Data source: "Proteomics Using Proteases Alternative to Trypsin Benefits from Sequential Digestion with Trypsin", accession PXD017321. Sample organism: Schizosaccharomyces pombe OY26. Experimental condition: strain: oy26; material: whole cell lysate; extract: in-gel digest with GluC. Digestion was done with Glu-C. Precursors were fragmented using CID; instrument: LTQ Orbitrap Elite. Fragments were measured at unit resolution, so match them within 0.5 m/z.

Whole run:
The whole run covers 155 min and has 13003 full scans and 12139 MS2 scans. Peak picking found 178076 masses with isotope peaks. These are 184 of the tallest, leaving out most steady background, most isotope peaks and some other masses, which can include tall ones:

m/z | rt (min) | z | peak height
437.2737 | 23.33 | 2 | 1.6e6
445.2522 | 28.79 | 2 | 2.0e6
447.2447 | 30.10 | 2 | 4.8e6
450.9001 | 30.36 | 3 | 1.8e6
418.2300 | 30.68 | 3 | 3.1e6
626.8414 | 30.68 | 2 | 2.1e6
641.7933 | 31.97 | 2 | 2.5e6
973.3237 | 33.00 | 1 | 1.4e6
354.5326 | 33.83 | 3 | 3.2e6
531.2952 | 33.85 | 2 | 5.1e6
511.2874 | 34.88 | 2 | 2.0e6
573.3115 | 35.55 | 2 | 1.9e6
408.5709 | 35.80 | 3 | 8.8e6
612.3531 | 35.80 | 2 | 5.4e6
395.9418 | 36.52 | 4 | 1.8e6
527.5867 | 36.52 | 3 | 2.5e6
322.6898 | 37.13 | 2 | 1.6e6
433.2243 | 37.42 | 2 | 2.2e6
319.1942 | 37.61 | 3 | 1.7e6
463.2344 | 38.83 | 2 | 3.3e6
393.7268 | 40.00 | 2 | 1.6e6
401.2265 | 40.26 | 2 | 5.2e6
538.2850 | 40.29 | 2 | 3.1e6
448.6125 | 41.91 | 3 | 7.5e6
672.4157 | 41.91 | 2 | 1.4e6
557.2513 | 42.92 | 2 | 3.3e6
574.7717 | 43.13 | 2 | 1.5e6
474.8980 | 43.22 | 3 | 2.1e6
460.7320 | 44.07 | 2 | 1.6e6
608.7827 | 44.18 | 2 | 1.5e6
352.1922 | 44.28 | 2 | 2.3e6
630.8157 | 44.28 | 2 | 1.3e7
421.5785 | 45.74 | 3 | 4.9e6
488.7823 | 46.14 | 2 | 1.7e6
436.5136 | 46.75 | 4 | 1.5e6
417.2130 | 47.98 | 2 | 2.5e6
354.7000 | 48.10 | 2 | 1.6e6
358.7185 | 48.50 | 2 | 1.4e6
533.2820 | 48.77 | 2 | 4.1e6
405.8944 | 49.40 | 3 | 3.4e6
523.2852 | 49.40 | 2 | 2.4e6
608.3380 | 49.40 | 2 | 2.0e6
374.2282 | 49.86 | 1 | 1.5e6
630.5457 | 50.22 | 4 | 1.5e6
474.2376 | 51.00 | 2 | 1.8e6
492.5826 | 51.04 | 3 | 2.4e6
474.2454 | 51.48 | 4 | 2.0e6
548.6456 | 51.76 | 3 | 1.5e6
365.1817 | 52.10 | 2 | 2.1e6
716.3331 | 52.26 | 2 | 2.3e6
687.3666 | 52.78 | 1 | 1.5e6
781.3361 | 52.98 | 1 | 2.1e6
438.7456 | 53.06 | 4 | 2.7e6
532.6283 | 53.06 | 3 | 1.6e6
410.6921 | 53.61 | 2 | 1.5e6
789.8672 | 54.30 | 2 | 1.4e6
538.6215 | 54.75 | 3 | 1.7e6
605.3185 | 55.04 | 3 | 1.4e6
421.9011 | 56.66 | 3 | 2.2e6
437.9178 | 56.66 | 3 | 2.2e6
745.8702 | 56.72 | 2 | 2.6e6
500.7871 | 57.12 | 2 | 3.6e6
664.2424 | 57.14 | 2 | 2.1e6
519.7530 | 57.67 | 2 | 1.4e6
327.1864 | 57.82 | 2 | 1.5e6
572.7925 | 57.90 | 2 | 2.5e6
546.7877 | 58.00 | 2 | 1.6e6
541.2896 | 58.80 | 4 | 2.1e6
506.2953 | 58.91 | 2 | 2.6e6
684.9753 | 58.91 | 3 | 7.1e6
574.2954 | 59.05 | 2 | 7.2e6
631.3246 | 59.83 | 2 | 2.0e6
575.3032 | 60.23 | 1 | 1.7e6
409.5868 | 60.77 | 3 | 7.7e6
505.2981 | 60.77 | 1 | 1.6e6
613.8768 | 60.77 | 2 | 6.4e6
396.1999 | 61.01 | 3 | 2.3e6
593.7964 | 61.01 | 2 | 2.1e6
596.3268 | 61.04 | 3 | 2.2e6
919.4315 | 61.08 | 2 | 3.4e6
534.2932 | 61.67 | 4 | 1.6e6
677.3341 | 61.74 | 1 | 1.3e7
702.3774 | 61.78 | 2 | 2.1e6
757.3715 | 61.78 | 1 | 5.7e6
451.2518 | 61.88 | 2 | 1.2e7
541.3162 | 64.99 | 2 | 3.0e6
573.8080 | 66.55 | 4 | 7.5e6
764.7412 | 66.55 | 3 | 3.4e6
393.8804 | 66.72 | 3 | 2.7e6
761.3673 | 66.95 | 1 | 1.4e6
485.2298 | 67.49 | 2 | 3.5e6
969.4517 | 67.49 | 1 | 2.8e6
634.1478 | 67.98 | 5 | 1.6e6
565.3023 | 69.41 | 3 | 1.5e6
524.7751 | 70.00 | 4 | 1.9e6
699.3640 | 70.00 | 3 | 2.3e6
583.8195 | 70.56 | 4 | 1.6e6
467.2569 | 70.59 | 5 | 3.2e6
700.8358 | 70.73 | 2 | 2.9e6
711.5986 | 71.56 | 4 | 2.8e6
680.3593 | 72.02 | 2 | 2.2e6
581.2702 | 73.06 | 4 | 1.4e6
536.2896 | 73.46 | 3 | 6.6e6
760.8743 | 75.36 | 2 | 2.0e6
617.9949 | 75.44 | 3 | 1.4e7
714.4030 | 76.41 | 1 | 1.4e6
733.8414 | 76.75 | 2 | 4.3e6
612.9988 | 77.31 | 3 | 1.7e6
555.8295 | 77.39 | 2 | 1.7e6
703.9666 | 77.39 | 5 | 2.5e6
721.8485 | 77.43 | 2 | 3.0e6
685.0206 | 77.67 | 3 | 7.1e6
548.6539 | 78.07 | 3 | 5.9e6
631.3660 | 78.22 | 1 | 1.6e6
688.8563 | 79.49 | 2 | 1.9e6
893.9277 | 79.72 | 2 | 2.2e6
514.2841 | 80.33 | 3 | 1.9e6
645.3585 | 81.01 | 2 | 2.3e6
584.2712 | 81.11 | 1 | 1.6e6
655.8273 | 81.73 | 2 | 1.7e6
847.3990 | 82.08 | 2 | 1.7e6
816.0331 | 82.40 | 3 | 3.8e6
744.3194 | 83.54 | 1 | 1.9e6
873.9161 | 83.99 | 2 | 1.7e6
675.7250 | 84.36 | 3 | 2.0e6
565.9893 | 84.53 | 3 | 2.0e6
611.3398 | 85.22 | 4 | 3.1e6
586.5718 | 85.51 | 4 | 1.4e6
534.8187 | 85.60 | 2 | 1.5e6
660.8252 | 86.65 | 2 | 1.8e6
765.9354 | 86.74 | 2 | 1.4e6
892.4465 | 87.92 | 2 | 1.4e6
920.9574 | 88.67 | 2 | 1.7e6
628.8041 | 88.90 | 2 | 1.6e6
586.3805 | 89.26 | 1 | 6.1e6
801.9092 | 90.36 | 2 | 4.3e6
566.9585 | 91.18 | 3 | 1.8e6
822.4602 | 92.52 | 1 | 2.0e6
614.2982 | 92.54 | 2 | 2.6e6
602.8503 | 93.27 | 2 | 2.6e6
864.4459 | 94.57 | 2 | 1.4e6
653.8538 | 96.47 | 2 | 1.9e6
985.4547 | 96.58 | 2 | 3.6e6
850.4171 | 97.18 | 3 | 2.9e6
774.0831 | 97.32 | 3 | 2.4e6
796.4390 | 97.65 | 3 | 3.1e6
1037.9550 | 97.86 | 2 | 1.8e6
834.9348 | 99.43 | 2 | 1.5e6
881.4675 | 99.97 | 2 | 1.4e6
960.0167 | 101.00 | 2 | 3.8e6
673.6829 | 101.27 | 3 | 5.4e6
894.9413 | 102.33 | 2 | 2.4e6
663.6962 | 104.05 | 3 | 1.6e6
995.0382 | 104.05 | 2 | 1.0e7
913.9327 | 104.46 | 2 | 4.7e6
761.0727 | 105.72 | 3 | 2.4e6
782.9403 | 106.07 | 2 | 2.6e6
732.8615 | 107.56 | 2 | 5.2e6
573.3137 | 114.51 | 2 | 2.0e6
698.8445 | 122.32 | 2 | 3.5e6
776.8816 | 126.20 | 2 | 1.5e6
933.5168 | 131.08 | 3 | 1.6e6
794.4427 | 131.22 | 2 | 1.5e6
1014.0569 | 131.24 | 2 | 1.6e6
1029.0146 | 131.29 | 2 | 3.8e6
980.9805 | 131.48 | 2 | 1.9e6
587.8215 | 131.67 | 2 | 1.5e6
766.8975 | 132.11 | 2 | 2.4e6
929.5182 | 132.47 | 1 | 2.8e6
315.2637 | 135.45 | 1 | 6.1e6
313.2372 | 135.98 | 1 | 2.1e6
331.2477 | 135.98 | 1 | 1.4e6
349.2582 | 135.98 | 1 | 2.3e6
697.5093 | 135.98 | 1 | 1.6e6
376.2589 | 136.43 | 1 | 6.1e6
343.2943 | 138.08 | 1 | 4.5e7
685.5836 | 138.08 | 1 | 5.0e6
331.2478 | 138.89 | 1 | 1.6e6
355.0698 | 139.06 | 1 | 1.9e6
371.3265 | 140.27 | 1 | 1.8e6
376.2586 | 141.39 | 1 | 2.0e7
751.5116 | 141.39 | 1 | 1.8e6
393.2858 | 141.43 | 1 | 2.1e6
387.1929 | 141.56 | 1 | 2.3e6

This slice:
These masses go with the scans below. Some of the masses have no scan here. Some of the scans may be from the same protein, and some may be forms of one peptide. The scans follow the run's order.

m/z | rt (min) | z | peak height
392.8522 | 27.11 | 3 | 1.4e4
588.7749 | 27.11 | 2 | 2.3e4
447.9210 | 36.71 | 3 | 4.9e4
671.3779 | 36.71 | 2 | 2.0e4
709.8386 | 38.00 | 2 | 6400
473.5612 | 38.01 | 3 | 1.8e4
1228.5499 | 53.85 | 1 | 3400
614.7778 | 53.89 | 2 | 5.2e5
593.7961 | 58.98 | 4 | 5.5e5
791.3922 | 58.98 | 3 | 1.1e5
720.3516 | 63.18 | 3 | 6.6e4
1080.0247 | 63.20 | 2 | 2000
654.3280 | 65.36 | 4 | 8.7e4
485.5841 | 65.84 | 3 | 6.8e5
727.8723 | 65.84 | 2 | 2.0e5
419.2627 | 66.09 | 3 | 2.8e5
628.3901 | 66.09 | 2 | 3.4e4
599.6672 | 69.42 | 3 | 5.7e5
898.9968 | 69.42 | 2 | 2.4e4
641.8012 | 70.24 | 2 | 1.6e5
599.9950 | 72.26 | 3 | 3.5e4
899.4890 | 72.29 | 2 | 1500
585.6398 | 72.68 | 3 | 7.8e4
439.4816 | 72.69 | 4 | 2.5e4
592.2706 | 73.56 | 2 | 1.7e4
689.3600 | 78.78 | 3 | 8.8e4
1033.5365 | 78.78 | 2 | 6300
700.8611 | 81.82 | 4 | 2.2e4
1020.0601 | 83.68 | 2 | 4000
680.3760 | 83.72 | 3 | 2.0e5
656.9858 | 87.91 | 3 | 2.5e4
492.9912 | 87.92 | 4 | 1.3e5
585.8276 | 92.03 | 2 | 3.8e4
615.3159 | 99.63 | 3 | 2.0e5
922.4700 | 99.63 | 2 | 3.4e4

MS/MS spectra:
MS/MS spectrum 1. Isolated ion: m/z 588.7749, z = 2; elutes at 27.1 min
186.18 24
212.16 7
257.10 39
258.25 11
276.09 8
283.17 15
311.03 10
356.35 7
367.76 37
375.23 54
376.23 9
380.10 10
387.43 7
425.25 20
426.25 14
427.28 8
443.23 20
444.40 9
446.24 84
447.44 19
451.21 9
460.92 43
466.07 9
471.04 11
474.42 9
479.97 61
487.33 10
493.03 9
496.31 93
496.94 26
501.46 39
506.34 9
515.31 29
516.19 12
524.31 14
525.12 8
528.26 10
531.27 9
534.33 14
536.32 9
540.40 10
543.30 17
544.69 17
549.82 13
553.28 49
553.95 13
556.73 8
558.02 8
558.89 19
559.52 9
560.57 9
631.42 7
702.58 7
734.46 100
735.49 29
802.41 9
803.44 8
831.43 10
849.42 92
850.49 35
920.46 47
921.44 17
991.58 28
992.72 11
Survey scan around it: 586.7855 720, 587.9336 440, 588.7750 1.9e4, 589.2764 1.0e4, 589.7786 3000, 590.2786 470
Sequences that fit:
  ANAADC[Carbamidomethyl]KARAE - confident
Source protein: Probable 5-methyltetrahydropteroyltriglutamate--homocysteine methyltransferase (met26, Q9UT19)
Identified fragments: 734.46: y6, 496.31: y9(2+), 849.42: y7, 446.24: y4, 479.97: b9(2+), 375.23: y3, 553.28: y10(2+), 920.46: y8, 460.92: y8(2+), 257.10: b3, 367.76: y6(2+), 850.49: y7 isotope, 735.49: y6 isotope, 991.58: y9, 186.18: b2, 443.23: b5, 425.25: b5-H2O or y7(2+), 447.44: y4 isotope, 921.44: y8 isotope, 992.72: y9 isotope, 831.43: y7-H2O, 376.23: y3 isotope, 802.41: b8

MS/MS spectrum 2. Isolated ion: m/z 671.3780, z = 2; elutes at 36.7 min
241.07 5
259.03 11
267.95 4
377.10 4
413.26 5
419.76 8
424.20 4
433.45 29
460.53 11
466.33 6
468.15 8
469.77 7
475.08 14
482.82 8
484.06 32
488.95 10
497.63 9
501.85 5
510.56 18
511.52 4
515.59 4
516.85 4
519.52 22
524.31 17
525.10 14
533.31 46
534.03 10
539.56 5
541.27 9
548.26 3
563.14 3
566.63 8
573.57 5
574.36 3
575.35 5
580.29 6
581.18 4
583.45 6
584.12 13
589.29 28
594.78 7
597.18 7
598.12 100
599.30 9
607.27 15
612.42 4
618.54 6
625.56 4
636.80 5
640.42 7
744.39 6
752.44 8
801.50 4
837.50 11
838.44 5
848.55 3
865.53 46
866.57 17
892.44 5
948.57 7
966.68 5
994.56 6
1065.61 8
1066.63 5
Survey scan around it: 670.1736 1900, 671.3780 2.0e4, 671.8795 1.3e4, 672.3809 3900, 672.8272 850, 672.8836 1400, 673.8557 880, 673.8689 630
Sequences that fit:
  RKKAGGPGITVEE - confident
Source protein: Probable deoxyhypusine synthase (SPBC1271.04c, O94337)
Identified fragments: 598.12: b6 or b12(2+), 865.53: b9, 533.31: b11(2+), 484.06: b4 or b10(2+), 433.45: b9(2+), 524.31: b5-NH3, 866.57: b9 isotope, 837.50: a9, 259.03: y2-H2O, 541.27: b5, 752.44: b8, 1065.61: b11, 948.57: b10-H2O, 466.33: b4-H2O, 580.29: b6-H2O, 744.39: y7, 966.68: b10, 413.26: b3, 1066.63: b11 isotope, 848.55: b9-NH3

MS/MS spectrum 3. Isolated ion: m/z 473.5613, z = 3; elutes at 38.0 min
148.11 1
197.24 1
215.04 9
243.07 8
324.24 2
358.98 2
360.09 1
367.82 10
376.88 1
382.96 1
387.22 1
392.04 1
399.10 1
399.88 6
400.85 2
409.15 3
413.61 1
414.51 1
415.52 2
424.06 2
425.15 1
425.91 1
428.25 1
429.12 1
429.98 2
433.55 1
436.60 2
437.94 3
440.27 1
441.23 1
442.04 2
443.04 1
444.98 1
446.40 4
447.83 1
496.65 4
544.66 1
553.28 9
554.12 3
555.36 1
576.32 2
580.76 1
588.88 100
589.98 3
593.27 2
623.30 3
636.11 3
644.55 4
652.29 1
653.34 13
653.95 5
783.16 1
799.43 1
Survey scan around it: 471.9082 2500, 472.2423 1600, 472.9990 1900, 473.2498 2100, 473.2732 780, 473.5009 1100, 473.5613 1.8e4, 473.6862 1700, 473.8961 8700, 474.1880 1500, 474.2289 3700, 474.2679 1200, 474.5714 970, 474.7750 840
Relative to scan 1, this peptide measures about 242.13 Da heavier. The peaks in common include that scan's y4, y6(2+), y9(2+) and y10(2+).
Sequences that fit:
  LEANAADC[Carbamidomethyl]KARAE - confident
Source protein: Probable 5-methyltetrahydropteroyltriglutamate--homocysteine methyltransferase (met26, Q9UT19)
Identified fragments: 588.88: y11(2+), 653.34: y12(2+), 367.82: y6(2+), 553.28: y10(2+), 215.04: a2, 243.07: b2, 496.65: y9(2+), 446.40: y4

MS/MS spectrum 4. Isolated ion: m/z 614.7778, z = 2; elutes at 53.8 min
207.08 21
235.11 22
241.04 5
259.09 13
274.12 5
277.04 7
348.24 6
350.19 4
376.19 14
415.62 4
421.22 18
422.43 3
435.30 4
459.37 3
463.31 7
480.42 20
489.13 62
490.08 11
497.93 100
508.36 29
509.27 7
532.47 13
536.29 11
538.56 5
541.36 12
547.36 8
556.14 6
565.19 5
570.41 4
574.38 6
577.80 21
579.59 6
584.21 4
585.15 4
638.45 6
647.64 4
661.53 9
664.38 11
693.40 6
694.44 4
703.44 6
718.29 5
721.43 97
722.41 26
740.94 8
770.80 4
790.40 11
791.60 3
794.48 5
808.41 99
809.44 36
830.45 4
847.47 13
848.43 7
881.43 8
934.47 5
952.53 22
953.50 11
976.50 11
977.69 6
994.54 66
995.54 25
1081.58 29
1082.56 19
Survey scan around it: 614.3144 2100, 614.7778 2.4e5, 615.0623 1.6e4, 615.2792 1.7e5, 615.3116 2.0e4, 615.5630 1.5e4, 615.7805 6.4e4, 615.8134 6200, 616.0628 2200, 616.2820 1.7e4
Sequences that fit:
  AYWSGKTSAEE - confident
Source protein: Probable 5-methyltetrahydropteroyltriglutamate--homocysteine methyltransferase (met26, Q9UT19)
Identified fragments: 497.93: y9(2+), 808.41: y8, 721.43: y7, 994.54: y9, 809.44: y8 isotope, 1081.58: b10, 508.36: b4, 722.41: y7 isotope, 995.54: y9 isotope, 952.53: b9, 235.11: b2, 207.08: a2, 1082.56: b10 isotope, 421.22: b3, 259.09: y2-H2O, 541.36: b10(2+), 664.38: y6, 976.50: y9-H2O, 953.50: b9 isotope, 790.40: y8-H2O, 536.29: y5, 881.43: b8, 547.36: b5-H2O, 509.27: b4 isotope, 277.04: y2, 977.69: y9-H2O isotope, 693.40: b6, 703.44: y7-H2O, 348.24: y3, 934.47: b9-H2O, 565.19: b5, 794.48: b7, 435.30: y4, 694.44: b6 isotope

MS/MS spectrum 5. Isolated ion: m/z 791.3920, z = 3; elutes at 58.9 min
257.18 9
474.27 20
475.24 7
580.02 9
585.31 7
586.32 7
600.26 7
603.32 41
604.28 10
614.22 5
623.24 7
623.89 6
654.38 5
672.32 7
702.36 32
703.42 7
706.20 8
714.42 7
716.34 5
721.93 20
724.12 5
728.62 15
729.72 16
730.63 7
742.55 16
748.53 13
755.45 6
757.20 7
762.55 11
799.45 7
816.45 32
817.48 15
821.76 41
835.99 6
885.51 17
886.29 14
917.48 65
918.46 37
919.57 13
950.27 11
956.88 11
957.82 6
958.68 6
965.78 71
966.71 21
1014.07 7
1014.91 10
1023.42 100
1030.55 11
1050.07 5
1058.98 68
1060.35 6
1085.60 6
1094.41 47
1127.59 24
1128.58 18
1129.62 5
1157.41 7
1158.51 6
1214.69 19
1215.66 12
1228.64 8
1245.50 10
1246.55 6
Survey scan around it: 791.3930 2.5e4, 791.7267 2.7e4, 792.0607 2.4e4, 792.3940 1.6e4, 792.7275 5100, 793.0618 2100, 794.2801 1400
Against scan 1, this peptide measures about 1195.62 Da heavier. Recurring here: scan 1's b3. Shifted by that mass, divided by the ion's charge: that scan's y6(2+) to 965.78 (y17(2+) here), y8(2+) to 1058.98 (y19(2+) here), y9(2+) to 1094.41 (y20(2+) here).
Sequences that fit:
  ANAADC[Carbamidomethyl]KARAESPITNVEAVRE - confident
Source protein: Probable 5-methyltetrahydropteroyltriglutamate--homocysteine methyltransferase (met26, Q9UT19)
Identified fragments: 1023.42: y18(2+), 965.78: y17(2+), 1058.98: y19(2+), 917.48: y8, 1094.41: y20(2+), 603.32: y5, 821.76: y15(2+), 918.46: y8 isotope, 816.45: y7, 702.36: y6, 1127.59: y10, 474.27: y4, 1214.69: y11, 1128.58: y10 isotope, 885.51: y16(2+) or b17(2+), 742.55: b21(3+), 729.72: y20(3+), 728.62: b14(2+), 817.48: y7 isotope, 1215.66: y11 isotope, 950.27: b18(2+), 1030.55: y9, 1245.50: b12, 604.28: y5 isotope, 580.02: b11(2+), 257.18: b3, 706.20: y19(3+), 475.24: y4 isotope, 703.42: y6 isotope, 623.24: b12(2+), 799.45: y7-NH3, 1014.07: y18-H2O(2+), 835.99: b16(2+), 1246.55: b12 isotope

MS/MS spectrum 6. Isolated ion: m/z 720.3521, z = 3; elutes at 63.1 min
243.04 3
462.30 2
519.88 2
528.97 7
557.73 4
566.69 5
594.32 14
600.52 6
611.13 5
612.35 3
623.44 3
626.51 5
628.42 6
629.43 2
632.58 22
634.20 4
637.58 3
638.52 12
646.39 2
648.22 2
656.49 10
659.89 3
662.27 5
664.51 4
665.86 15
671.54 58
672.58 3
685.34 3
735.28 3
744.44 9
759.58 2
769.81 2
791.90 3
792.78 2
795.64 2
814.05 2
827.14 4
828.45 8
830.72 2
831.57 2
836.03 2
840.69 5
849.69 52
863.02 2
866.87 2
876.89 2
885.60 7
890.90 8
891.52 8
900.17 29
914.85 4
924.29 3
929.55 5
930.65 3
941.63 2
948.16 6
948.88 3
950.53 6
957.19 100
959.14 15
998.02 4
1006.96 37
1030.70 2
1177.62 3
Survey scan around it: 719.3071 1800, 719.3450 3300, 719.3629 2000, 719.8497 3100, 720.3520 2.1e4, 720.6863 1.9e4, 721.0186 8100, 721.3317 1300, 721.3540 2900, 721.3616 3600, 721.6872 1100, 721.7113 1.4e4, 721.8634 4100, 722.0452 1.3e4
Sequences that fit:
  LEANAADC[Carbamidomethyl]KARAESPITNVE - confident
Source protein: Probable 5-methyltetrahydropteroyltriglutamate--homocysteine methyltransferase (met26, Q9UT19)
Identified fragments: 957.19: b18(2+), 671.54: b19(3+), 849.69: b16(2+), 1006.96: b19(2+), 900.17: b17(2+), 632.58: b18-H2O(3+), 959.14: y18(2+), 638.52: b18(3+), 744.44: b14(2+), 243.04: b2, 685.34: b7, 795.64: y14(2+), 462.30: y4

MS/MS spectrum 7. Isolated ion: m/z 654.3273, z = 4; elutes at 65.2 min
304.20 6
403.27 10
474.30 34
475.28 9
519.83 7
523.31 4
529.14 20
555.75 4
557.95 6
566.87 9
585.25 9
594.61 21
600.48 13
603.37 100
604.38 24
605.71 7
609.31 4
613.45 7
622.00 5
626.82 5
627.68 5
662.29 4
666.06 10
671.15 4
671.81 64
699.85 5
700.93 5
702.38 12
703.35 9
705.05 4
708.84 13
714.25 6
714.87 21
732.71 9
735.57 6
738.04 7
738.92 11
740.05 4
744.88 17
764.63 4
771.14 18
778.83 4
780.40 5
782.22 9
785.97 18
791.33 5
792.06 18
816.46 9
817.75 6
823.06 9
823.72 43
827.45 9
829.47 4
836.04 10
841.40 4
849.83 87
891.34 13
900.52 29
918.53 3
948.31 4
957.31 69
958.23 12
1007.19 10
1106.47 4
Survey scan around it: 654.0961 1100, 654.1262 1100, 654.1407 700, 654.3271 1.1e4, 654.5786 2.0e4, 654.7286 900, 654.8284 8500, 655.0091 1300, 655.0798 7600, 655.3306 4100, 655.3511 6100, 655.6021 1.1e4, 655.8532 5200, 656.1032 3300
Against scan 5, the neutral mass is about 242.13 Da heavier. Recurring here: that scan's y4, y5, y6 and y7. Shifted by that mass, divided by the ion's charge: scan 5's b11(2+) to 700.93 (b13(2+) here), b14(2+) to 849.83 (b16(2+) here), b16(2+) to 957.31 (b18(2+) here).
Sequences that fit:
  LEANAADC[Carbamidomethyl]KARAESPITNVEAVRE - confident
Source protein: Probable 5-methyltetrahydropteroyltriglutamate--homocysteine methyltransferase (met26, Q9UT19)
Identified fragments: 603.37: y5, 849.83: b16(2+), 957.31: b18(2+), 474.30: y4, 604.38: y5 isotope, 529.14: b15(3+), 771.14: b22(3+), 785.97: y14(2+), 702.38: y6, 403.27: y3, 816.46: y7, 566.87: b16(3+), 827.45: b8-H2O, 475.28: y4 isotope, 304.20: y2, 700.93: b13(2+), 1106.47: b21(2+)

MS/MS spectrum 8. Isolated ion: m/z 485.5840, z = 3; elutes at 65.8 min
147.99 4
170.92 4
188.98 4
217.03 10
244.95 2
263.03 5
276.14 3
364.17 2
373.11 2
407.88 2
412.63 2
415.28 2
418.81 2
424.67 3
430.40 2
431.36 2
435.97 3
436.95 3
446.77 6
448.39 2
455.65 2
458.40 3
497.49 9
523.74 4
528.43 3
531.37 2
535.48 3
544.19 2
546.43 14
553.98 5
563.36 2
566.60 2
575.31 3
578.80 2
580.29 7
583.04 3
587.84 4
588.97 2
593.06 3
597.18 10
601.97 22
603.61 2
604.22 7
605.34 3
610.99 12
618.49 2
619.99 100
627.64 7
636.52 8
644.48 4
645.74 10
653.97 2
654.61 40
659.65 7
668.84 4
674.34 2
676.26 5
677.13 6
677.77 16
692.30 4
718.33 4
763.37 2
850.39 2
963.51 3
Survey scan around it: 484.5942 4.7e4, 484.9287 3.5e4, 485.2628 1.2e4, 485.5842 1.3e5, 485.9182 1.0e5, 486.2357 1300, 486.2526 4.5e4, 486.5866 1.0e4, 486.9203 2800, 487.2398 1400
Sequences that fit:
  TDFKLSSTKALDE - confident
Source protein: Probable 5-methyltetrahydropteroyltriglutamate--homocysteine methyltransferase (met26, Q9UT19)
Identified fragments: 619.99: y11(2+), 654.61: b12(2+), 677.77: y12(2+), 546.43: y10(2+), 610.99: y11-H2O(2+), 597.18: b11(2+), 217.03: b2, 645.74: b12-NH3(2+) or b12-H2O(2+), 263.03: y2, 676.26: y6, 188.98: a2, 692.30: b6, 147.99: y1, 575.31: y5, 963.51: y9, 364.17: b3, 763.37: y7, 674.34: b6-H2O, 850.39: y8

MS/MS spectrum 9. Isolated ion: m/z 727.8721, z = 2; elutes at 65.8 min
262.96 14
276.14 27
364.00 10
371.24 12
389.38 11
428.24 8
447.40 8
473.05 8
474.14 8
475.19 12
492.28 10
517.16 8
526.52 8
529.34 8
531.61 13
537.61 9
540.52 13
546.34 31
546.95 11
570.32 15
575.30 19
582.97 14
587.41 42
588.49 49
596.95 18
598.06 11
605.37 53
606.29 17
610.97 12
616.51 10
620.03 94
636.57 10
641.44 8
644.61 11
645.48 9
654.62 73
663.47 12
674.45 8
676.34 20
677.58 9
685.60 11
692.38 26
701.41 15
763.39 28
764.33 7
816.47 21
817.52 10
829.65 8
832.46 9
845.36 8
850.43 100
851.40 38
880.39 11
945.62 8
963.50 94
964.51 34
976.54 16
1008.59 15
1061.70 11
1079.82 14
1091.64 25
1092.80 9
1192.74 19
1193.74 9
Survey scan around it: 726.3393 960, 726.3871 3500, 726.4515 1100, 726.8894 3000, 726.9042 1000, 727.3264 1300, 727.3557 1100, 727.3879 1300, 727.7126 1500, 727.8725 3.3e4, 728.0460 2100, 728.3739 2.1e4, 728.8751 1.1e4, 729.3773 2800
The same neutral mass as scan 8, in a different charge state and at about the same time. The peaks in common include that scan's y2, y5, y6, y7, y8, y9, y10(2+) and y11(2+).
Sequences that fit:
  TDFKLSSTKALDE - confident
Source protein: Probable 5-methyltetrahydropteroyltriglutamate--homocysteine methyltransferase (met26, Q9UT19)
Identified fragments: 850.43: y8, 620.03: y11(2+), 963.50: y9, 654.62: b12(2+), 605.37: b5, 587.41: b5-H2O, 851.40: y8 isotope, 964.51: y9 isotope, 546.34: y10(2+), 763.39: y7, 692.38: b6, 1091.64: y10, 676.34: y6, 1192.74: b11, 575.30: y5, 596.95: b11(2+), 606.29: b5 isotope, 1008.59: b9, 262.96: y2, 475.19: b4-NH3, 880.39: b8, 492.28: b4, 1092.80: y10 isotope, 1193.74: b11 isotope, 832.46: y8-H2O, 447.40: y4, 674.45: b6-H2O, 764.33: y7 isotope

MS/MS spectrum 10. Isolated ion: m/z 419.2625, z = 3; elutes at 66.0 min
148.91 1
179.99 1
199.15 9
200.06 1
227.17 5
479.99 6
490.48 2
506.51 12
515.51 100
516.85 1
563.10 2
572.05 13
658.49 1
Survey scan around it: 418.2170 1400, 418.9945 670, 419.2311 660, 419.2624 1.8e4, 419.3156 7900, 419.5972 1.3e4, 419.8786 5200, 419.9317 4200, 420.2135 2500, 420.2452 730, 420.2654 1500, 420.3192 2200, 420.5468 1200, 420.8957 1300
Sequences that fit:
  LLATAKQLRLE - probable
Source protein: Probable 5-methyltetrahydropteroyltriglutamate--homocysteine methyltransferase (met26, Q9UT19)
Identified fragments: 515.51: y9(2+), 572.05: y10(2+), 506.51: y9-H2O(2+), 199.15: a2, 479.99: y8(2+), 227.17: b2, 658.49: y5

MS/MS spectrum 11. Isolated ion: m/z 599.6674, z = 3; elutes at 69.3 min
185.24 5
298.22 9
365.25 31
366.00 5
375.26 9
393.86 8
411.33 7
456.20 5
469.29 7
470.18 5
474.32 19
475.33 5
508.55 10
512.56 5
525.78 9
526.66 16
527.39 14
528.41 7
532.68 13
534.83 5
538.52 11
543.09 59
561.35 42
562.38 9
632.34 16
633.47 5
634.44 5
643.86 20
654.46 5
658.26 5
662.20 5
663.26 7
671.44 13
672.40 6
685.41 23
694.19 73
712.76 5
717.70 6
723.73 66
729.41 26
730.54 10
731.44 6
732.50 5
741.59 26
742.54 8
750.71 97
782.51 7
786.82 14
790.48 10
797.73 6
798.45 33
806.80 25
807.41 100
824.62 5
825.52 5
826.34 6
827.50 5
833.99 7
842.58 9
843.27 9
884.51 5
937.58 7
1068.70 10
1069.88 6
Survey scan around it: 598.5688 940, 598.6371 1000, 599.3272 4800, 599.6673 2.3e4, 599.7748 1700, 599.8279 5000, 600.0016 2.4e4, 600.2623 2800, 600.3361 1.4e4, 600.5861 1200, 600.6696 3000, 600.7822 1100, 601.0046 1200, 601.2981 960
Sequences that fit:
  LAILTKAANDGPASVRAE - confident
Source protein: Probable 5-methyltetrahydropteroyltriglutamate--homocysteine methyltransferase (met26, Q9UT19)
Identified fragments: 807.41: y16(2+), 750.71: y15(2+), 694.19: y14(2+), 561.35: y5, 365.25: y7(2+), 741.59: y15-H2O(2+), 729.41: y7, 474.32: y4, 632.34: y6, 527.39: b16(3+), 538.52: y16(3+), 730.54: y7 isotope, 1068.70: b11, 508.55: y10(2+), 375.26: y3, 562.38: y5 isotope, 298.22: b3, 842.58: y17(2+), 525.78: b11-H2O(2+), 393.86: y8(2+), 411.33: b4, 782.51: b8, 1069.88: b11 isotope, 185.24: b2, 475.33: y4 isotope, 634.44: y13-H2O(2+), 633.47: y6 isotope

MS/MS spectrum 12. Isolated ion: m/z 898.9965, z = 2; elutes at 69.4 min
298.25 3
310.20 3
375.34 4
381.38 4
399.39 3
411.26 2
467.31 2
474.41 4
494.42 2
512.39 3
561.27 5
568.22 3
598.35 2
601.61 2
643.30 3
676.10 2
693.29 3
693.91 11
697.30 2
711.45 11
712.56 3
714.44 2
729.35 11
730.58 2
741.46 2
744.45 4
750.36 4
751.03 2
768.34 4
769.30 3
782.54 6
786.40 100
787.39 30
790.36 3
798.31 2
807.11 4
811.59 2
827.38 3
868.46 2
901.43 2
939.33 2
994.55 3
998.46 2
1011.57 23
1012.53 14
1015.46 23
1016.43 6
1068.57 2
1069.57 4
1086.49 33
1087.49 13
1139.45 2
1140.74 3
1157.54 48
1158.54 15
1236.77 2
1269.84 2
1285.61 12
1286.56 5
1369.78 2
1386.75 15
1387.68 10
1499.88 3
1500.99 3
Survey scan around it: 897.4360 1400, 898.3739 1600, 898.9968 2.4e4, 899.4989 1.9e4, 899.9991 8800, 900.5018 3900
The same neutral mass as scan 11, at another charge and at about the same time. Recurring here: that scan's b4, b8, y3, y5, y7, y14(2+), y15(2+) and y16(2+).
Sequences that fit:
  LAILTKAANDGPASVRAE - confident
Source protein: Probable 5-methyltetrahydropteroyltriglutamate--homocysteine methyltransferase (met26, Q9UT19)
Identified fragments: 786.40: y8, 1157.54: y12, 1086.49: y11, 787.39: y8 isotope, 1011.57: b10, 1015.46: y10, 1386.75: y14, 1158.54: y12 isotope, 1012.53: b10 isotope, 1087.49: y11 isotope, 1285.61: y13, 693.91: y14(2+), 711.45: b7, 729.35: y7, 1387.68: y14 isotope, 1016.43: y10 isotope, 782.54: b8, 561.27: y5, 1286.56: y13 isotope, 375.34: y3, 750.36: y15(2+), 1069.57: y11-NH3, 807.11: y16(2+), 768.34: y8-H2O, 298.25: b3, 1499.88: y15, 994.55: b10-NH3, 643.30: y13(2+), 512.39: b5, 1500.99: y15 isotope, 712.56: b7 isotope, 901.43: y9, 411.26: b4, 998.46: y10-NH3, 1139.45: y12-H2O, 494.42: b5-H2O, 1236.77: b13

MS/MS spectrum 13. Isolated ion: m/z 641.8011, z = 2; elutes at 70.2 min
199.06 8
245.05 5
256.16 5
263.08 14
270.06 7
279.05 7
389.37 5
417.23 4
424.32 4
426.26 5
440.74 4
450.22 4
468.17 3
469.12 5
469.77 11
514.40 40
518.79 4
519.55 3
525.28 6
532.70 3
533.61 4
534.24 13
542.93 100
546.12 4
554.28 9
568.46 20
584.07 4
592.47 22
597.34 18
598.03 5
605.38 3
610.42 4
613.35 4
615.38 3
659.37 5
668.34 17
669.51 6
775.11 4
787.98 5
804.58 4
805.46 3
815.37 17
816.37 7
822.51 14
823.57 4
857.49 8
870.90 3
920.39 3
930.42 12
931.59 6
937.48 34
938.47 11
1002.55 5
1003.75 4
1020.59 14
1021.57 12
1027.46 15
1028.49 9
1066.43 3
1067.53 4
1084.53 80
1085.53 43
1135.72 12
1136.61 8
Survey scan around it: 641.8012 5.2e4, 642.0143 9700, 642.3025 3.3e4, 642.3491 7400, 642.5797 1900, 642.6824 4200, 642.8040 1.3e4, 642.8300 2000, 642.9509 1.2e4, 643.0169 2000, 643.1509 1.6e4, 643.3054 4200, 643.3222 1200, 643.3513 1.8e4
Sequences that fit:
  VVGPDFNKYDE - confident
Source protein: Probable deoxyhypusine synthase (SPBC1271.04c, O94337)
Identified fragments: 542.93: y9(2+), 1084.53: y9, 1085.53: y9 isotope, 514.40: y8(2+), 592.47: y10(2+), 568.46: b10(2+), 597.34: b6-H2O, 815.37: y6, 668.34: y5, 1027.46: y8, 263.08: y2, 1020.59: b9, 930.42: y7, 1135.72: b10, 1028.49: y8 isotope, 554.28: y4, 1136.61: b10 isotope, 199.06: b2, 857.49: b8, 816.37: y6 isotope, 669.51: y5 isotope, 931.59: y7 isotope, 245.05: y2-H2O, 1002.55: b9-H2O, 426.26: y3, 256.16: b3, 1067.53: y9-NH3, 450.22: b5-H2O, 468.17: b5, 615.38: b6, 1066.43: y9-H2O

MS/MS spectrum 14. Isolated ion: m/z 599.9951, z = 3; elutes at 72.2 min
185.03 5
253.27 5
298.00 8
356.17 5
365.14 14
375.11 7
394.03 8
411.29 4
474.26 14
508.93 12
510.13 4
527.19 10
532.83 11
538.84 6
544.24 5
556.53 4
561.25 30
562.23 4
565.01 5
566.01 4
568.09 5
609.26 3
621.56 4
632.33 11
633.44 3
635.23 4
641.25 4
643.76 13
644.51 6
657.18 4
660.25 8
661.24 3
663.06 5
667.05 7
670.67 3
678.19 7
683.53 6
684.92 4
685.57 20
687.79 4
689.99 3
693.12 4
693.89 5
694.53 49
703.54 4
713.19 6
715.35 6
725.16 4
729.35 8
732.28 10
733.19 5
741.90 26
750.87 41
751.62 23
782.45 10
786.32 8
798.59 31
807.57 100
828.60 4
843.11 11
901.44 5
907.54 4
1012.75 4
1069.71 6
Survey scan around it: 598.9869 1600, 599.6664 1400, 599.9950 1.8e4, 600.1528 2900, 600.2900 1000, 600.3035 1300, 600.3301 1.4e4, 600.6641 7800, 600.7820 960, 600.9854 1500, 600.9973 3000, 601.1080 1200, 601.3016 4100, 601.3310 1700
Compared with scan 11, the neutral mass is about 0.98 Da heavier. Recurring here: scan 11's y5, y6, y7, y7(2+), y10(2+), y14(2+), y15(2+) and y16(2+).
Sequences that fit:
  LAILTKAAN[Deamidated]DGPASVRAE - confident
Source protein: Probable 5-methyltetrahydropteroyltriglutamate--homocysteine methyltransferase (met26, Q9UT19)
Identified fragments: 807.57: y16(2+), 694.53: y14(2+), 750.87: y15(2+), 798.59: y16-H2O(2+), 561.25: y5, 741.90: y15-H2O(2+), 365.14: y7(2+), 474.26: y4, 643.76: y13(2+), 508.93: y10(2+), 632.33: y6, 843.11: y17(2+), 782.45: b8, 729.35: y7, 786.32: y8, 375.11: y3, 901.44: y9, 185.03: b2, 663.06: b14(2+), 562.23: y5 isotope, 411.29: b4, 633.44: y6 isotope

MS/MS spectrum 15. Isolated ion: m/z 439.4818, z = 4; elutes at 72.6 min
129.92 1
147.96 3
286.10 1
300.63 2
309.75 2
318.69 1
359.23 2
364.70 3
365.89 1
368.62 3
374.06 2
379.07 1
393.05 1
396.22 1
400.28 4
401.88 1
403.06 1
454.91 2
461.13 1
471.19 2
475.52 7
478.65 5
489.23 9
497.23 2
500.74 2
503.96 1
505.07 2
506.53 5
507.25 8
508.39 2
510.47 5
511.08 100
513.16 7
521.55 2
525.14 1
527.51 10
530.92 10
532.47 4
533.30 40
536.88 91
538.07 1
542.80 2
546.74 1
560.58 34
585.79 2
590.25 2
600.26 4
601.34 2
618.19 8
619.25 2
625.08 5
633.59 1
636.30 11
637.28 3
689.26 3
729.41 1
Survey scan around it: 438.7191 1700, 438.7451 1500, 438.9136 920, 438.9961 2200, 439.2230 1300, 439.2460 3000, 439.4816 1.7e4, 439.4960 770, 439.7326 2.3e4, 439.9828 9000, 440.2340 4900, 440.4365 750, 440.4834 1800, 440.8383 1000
Sequences that fit:
  IKRWFAFAVEKC[Carbamidomethyl]AE - confident
Source protein: Probable 5-methyltetrahydropteroyltriglutamate--homocysteine methyltransferase (met26, Q9UT19)
Identified fragments: 511.08: b8(2+), 536.88: b13(3+), 560.58: b9(2+), 636.30: y5, 489.23: y4-H2O, 618.19: y5-H2O, 507.25: y4, 475.52: b7(2+), 625.08: b10(2+), 637.28: y5 isotope, 147.96: y1, 508.39: y4 isotope

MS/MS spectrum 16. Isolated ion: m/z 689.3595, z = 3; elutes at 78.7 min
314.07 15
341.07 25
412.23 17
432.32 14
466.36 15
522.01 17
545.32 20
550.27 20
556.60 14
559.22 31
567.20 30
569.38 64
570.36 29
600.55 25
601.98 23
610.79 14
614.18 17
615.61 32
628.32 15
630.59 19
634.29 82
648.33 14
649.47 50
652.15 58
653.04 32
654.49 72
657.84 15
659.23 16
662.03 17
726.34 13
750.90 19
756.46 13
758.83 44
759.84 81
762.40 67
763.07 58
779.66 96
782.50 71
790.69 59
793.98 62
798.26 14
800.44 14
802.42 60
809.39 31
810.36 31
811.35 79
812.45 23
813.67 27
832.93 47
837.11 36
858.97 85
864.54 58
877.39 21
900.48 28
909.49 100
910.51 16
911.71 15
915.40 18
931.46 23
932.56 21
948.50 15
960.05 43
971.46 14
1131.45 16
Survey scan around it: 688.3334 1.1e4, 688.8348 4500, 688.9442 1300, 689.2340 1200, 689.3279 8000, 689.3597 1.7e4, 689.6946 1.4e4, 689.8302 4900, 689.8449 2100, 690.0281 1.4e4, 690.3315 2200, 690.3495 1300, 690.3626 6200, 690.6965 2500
Sequences that fit:
  SLAKDAVFVASSKPSDLTTE - probable
Source protein: Probable deoxyhypusine synthase (SPBC1271.04c, O94337)
Identified fragments: 909.49: b18(2+), 858.97: b17(2+), 762.40: y7, 802.42: b16(2+), 960.05: b19(2+), 900.48: b18-H2O(2+), 931.46: b9, 545.32: b11(2+), 466.36: b9(2+)

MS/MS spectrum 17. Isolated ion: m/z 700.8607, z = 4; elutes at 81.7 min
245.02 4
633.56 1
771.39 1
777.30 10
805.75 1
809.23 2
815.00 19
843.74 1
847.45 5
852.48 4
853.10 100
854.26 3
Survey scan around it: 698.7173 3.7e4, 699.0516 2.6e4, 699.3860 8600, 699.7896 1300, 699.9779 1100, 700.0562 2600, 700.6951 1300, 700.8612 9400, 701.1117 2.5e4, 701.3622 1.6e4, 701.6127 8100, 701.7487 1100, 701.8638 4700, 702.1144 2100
Sequences that fit:
  RVQVASSSSILHIPHSLSGEDQINPE - possible
Source protein: Probable 5-methyltetrahydropteroyltriglutamate--homocysteine methyltransferase (met26, Q9UT19), if the peptide is right
Identified fragments: 853.10: b24(3+), 815.00: b23(3+), 777.30: b22(3+), 245.02: y2

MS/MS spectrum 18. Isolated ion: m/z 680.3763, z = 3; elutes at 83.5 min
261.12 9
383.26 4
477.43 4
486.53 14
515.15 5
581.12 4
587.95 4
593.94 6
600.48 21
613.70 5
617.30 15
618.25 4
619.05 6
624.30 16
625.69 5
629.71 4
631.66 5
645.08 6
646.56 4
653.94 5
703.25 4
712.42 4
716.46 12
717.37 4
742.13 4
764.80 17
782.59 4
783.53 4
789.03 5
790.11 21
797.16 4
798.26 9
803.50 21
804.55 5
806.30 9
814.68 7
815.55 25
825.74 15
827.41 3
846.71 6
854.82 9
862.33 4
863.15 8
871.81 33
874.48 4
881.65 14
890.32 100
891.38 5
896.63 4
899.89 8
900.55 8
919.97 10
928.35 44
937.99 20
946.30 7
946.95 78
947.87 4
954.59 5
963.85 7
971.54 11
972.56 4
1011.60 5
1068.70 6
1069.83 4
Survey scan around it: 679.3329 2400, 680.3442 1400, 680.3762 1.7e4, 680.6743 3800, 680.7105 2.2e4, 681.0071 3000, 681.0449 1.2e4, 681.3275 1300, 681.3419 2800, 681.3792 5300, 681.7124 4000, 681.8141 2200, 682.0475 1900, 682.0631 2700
Compared with scan 11, this peptide measures about 242.13 Da heavier. The peaks in common include scan 11's b8 and b11. Shifted by that mass: that scan's y3 to 617.30 (y5 here), y4 to 716.46 (y6 here), y5 to 803.50 (y7 here), y6 to 874.48 (y8 here), y7 to 971.54 (y9 here).
Sequences that fit:
  LAILTKAANDGPASVRAELE - confident
Source protein: Probable 5-methyltetrahydropteroyltriglutamate--homocysteine methyltransferase (met26, Q9UT19)
Identified fragments: 890.32: b18(2+), 946.95: b19(2+), 928.35: y18(2+), 871.81: y17(2+), 803.50: y7, 790.11: b16(2+), 937.99: b19-NH3(2+) or b19-H2O(2+), 764.80: y15(2+), 617.30: y5, 825.74: b17(2+), 486.53: y9(2+), 716.46: y6, 971.54: y9, 261.12: y2, 1068.70: b11, 1011.60: b10, 804.55: y7 isotope, 1069.83: b11 isotope, 782.59: b8, 717.37: y6 isotope, 972.56: y9 isotope, 896.63: b9, 874.48: y8, 618.25: y5 isotope

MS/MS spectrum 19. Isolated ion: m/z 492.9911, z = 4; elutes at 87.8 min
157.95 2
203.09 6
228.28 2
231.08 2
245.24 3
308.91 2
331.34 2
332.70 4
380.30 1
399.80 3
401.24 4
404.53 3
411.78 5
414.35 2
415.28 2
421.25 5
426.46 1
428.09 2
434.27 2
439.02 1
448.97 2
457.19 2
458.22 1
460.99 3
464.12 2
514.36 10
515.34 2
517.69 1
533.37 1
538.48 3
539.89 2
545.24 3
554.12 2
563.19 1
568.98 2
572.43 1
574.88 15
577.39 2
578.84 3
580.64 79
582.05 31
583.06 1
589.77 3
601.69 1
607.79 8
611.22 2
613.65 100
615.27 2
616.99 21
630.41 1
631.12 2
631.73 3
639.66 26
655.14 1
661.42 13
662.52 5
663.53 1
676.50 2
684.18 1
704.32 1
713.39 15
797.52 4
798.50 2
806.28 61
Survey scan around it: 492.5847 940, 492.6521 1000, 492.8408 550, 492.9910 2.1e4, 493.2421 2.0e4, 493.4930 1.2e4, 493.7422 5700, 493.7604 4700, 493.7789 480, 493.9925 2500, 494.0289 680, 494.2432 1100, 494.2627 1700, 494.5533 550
Sequences that fit:
  MVKWFDSNYHFLRPE - confident
Source protein: Probable 5-methyltetrahydropteroyltriglutamate--homocysteine methyltransferase (met26, Q9UT19)
Identified fragments: 613.65: y14(3+), 580.64: y13(3+), 806.28: y12(2+), 582.05: y9(2+), 639.66: y10(2+), 661.42: y5, 514.36: y4, 203.09: a2, 662.52: y5 isotope, 401.24: y3, 538.48: y8(2+), 245.24: y2, 545.24: b4, 399.80: y6(2+), 231.08: b2, 515.34: y4 isotope

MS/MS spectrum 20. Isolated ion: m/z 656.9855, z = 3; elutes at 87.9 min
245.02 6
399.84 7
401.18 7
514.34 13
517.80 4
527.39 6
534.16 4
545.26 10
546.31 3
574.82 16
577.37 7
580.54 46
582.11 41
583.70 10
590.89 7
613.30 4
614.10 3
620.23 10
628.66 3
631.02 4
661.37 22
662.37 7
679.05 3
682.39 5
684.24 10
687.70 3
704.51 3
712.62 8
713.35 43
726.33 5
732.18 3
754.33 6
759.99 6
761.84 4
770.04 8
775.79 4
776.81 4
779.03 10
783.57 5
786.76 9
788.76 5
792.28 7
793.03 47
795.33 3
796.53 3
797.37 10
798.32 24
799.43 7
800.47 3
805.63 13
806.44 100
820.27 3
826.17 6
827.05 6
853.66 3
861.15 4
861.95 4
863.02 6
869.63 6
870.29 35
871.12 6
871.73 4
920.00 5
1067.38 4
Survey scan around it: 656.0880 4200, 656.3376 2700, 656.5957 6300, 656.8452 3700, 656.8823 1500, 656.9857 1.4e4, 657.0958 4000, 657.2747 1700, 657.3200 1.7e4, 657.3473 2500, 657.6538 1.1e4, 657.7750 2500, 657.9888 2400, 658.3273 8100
Same neutral mass as scan 19, at another charge and at about the same time. Shared peaks include that scan's b4, y2, y3, y4, y5, y9(2+) and y13(3+).
Sequences that fit:
  MVKWFDSNYHFLRPE - confident
Source protein: Probable 5-methyltetrahydropteroyltriglutamate--homocysteine methyltransferase (met26, Q9UT19)
Identified fragments: 580.54: y13(3+), 582.11: y9(2+), 870.29: y13(2+), 798.32: y6, 661.37: y5, 805.63: y12(2+), 514.34: y4, 797.37: y12-NH3(2+) or y12-H2O(2+), 545.26: b4, 662.37: y5 isotope, 799.43: y6 isotope, 401.18: y3, 245.02: y2, 863.02: b13(2+), 546.31: b4 isotope

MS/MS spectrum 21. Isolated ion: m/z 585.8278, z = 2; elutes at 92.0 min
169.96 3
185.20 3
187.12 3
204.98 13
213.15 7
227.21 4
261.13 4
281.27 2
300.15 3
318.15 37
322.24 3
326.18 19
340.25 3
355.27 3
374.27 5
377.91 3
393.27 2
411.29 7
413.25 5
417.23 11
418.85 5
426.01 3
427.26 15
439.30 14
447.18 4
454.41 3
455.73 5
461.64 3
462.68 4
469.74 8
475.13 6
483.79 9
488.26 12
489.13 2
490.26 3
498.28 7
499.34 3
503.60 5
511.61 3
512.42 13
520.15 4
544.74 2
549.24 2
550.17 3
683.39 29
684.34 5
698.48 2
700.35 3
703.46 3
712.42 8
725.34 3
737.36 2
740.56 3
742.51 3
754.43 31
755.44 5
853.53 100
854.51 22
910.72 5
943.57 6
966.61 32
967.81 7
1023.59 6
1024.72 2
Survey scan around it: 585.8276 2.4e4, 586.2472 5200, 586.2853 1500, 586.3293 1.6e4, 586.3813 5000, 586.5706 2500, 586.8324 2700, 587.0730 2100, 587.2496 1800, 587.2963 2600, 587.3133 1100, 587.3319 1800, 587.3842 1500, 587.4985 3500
Sequences that fit:
  NLDRALAVLGE - confident
Source protein: Probable 5-methyltetrahydropteroyltriglutamate--homocysteine methyltransferase (met26, Q9UT19)
Identified fragments: 853.53: b8, 318.15: y3, 966.61: b9, 754.43: b7, 683.39: b6, 854.51: b8 isotope, 326.18: b3-NH3, 427.26: b8(2+), 204.98: y2, 512.42: b10(2+), 488.26: y5, 417.23: y4, 483.79: b9(2+), 943.57: y9, 1023.59: b10, 755.44: b7 isotope, 684.34: b6 isotope, 187.12: y2-H2O, 300.15: y3-H2O, 489.13: y5 isotope, 1024.72: b10 isotope, 737.36: b7-NH3

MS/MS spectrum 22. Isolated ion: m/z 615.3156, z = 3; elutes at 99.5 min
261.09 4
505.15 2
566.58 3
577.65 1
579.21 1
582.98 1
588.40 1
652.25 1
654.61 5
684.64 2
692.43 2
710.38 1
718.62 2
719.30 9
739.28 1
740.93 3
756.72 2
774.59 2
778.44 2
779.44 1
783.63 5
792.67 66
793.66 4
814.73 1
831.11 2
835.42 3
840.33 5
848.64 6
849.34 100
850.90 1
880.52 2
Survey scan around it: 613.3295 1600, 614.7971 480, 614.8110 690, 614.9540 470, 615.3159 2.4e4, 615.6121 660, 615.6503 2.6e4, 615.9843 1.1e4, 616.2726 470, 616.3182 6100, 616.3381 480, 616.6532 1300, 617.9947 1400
Sequences that fit:
  TDFKLSSTKALDEFLE - confident
Source protein: Probable 5-methyltetrahydropteroyltriglutamate--homocysteine methyltransferase (met26, Q9UT19)
Identified fragments: 849.34: b15(2+), 792.67: b14(2+), 719.30: b13(2+), 654.61: b12(2+), 783.63: b14-H2O(2+), 261.09: y2, 566.58: b15(3+), 740.93: y13(2+)

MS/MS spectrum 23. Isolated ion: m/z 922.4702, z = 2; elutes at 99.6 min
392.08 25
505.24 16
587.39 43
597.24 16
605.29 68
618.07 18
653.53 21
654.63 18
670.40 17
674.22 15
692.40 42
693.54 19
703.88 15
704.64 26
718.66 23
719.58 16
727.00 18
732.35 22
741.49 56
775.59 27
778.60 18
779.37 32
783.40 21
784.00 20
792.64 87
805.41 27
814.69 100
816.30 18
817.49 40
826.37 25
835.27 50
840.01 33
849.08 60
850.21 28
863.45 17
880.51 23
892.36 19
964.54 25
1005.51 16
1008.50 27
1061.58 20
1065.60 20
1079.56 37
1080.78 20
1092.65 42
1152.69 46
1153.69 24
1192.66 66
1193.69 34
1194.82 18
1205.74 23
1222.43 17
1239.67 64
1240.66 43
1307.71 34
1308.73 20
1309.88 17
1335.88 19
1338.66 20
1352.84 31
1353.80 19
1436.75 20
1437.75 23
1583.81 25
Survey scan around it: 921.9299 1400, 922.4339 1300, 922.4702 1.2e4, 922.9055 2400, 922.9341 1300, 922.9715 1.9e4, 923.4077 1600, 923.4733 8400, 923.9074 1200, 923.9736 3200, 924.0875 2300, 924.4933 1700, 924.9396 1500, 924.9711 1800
Compared with scan 8, the neutral mass is about 389.20 Da heavier. The peaks in common include that scan's b6. Moved by the same mass, divided by the ion's charge: that scan's b12(2+) to 849.08 (b15(2+) here), y5 to 964.54 (y8 here), y6 to 1065.60 (y9 here), y7 to 1152.69 (y10 here), y8 to 1239.67 (y11 here).
Sequences that fit:
  TDFKLSSTKALDEFLE - confident
Source protein: Probable 5-methyltetrahydropteroyltriglutamate--homocysteine methyltransferase (met26, Q9UT19)
Identified fragments: 814.69: y14(2+), 792.64: b14(2+), 605.29: b5, 1192.66: b11, 1239.67: y11, 849.08: b15(2+), 1152.69: y10, 587.39: b5-H2O, 1240.66: y11 isotope, 692.40: b6, 1079.56: b10, 1193.69: b11 isotope, 1307.71: b12, 779.37: b7, 1352.84: y12, 1008.50: b9, 964.54: y8, 1583.81: b14, 1153.69: y10 isotope, 880.51: b8, 1308.73: b12 isotope, 1436.75: b13, 1065.60: y9, 1061.58: b10-H2O, 1353.80: y12 isotope, 693.54: b6 isotope, 863.45: b8-NH3

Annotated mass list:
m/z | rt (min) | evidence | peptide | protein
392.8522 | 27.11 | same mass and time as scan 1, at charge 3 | ANAADC[Carbamidomethyl]KARAE | met26
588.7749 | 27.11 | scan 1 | ANAADC[Carbamidomethyl]KARAE | met26
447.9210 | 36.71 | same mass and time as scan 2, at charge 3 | RKKAGGPGITVEE | SPBC1271.04c
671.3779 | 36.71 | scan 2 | RKKAGGPGITVEE | SPBC1271.04c
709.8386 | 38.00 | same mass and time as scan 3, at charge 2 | LEANAADC[Carbamidomethyl]KARAE | met26
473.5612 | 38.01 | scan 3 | LEANAADC[Carbamidomethyl]KARAE | met26
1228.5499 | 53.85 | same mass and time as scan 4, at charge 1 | AYWSGKTSAEE | met26
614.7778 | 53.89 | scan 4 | AYWSGKTSAEE | met26
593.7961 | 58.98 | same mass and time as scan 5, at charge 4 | ANAADC[Carbamidomethyl]KARAESPITNVEAVRE | met26
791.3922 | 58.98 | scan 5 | ANAADC[Carbamidomethyl]KARAESPITNVEAVRE | met26
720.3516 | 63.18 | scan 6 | LEANAADC[Carbamidomethyl]KARAESPITNVE | met26
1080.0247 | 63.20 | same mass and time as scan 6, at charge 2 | LEANAADC[Carbamidomethyl]KARAESPITNVE | met26
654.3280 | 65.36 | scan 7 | LEANAADC[Carbamidomethyl]KARAESPITNVEAVRE | met26
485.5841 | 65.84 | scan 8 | TDFKLSSTKALDE | met26
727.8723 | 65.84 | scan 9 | TDFKLSSTKALDE | met26
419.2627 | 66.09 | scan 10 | LLATAKQLRLE | met26
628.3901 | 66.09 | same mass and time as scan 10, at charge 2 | LLATAKQLRLE | met26
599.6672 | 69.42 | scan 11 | LAILTKAANDGPASVRAE | met26
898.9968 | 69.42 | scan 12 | LAILTKAANDGPASVRAE | met26
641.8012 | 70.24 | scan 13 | VVGPDFNKYDE | SPBC1271.04c
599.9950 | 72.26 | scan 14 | LAILTKAAN[Deamidated]DGPASVRAE | met26
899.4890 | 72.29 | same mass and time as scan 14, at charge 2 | LAILTKAAN[Deamidated]DGPASVRAE | met26
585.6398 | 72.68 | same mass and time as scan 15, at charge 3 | IKRWFAFAVEKC[Carbamidomethyl]AE | met26
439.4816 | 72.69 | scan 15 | IKRWFAFAVEKC[Carbamidomethyl]AE | met26
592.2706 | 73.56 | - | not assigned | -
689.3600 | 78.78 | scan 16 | SLAKDAVFVASSKPSDLTTE | SPBC1271.04c
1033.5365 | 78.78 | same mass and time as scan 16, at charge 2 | SLAKDAVFVASSKPSDLTTE | SPBC1271.04c
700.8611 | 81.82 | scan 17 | RVQVASSSSILHIPHSLSGEDQINPE (uncertain) | met26, if the peptide is right
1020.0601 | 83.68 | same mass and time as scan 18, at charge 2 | LAILTKAANDGPASVRAELE | met26
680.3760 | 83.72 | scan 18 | LAILTKAANDGPASVRAELE | met26
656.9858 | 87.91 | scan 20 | MVKWFDSNYHFLRPE | met26
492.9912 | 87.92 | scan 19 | MVKWFDSNYHFLRPE | met26
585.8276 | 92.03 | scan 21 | NLDRALAVLGE | met26
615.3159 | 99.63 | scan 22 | TDFKLSSTKALDEFLE | met26
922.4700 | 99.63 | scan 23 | TDFKLSSTKALDEFLE | met26

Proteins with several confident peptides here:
- Scans 1, 3, 4, 5, 6, 7, 8, 9, 10, 11, 12, 14, 15, 18, 19, 20, 21, 22 and 23: 14 peptides of Probable 5-methyltetrahydropteroyltriglutamate--homocysteine methyltransferase (met26, Q9UT19). These scans cover residues 24-45, 119-133, 138-153, 277-287 and 350-405 of its 764 residues. Scan 17 may belong here too.
- Scans 2, 13 and 16: 3 peptides of Probable deoxyhypusine synthase (SPBC1271.04c, O94337). These scans cover residues 4-47 of its 350 residues.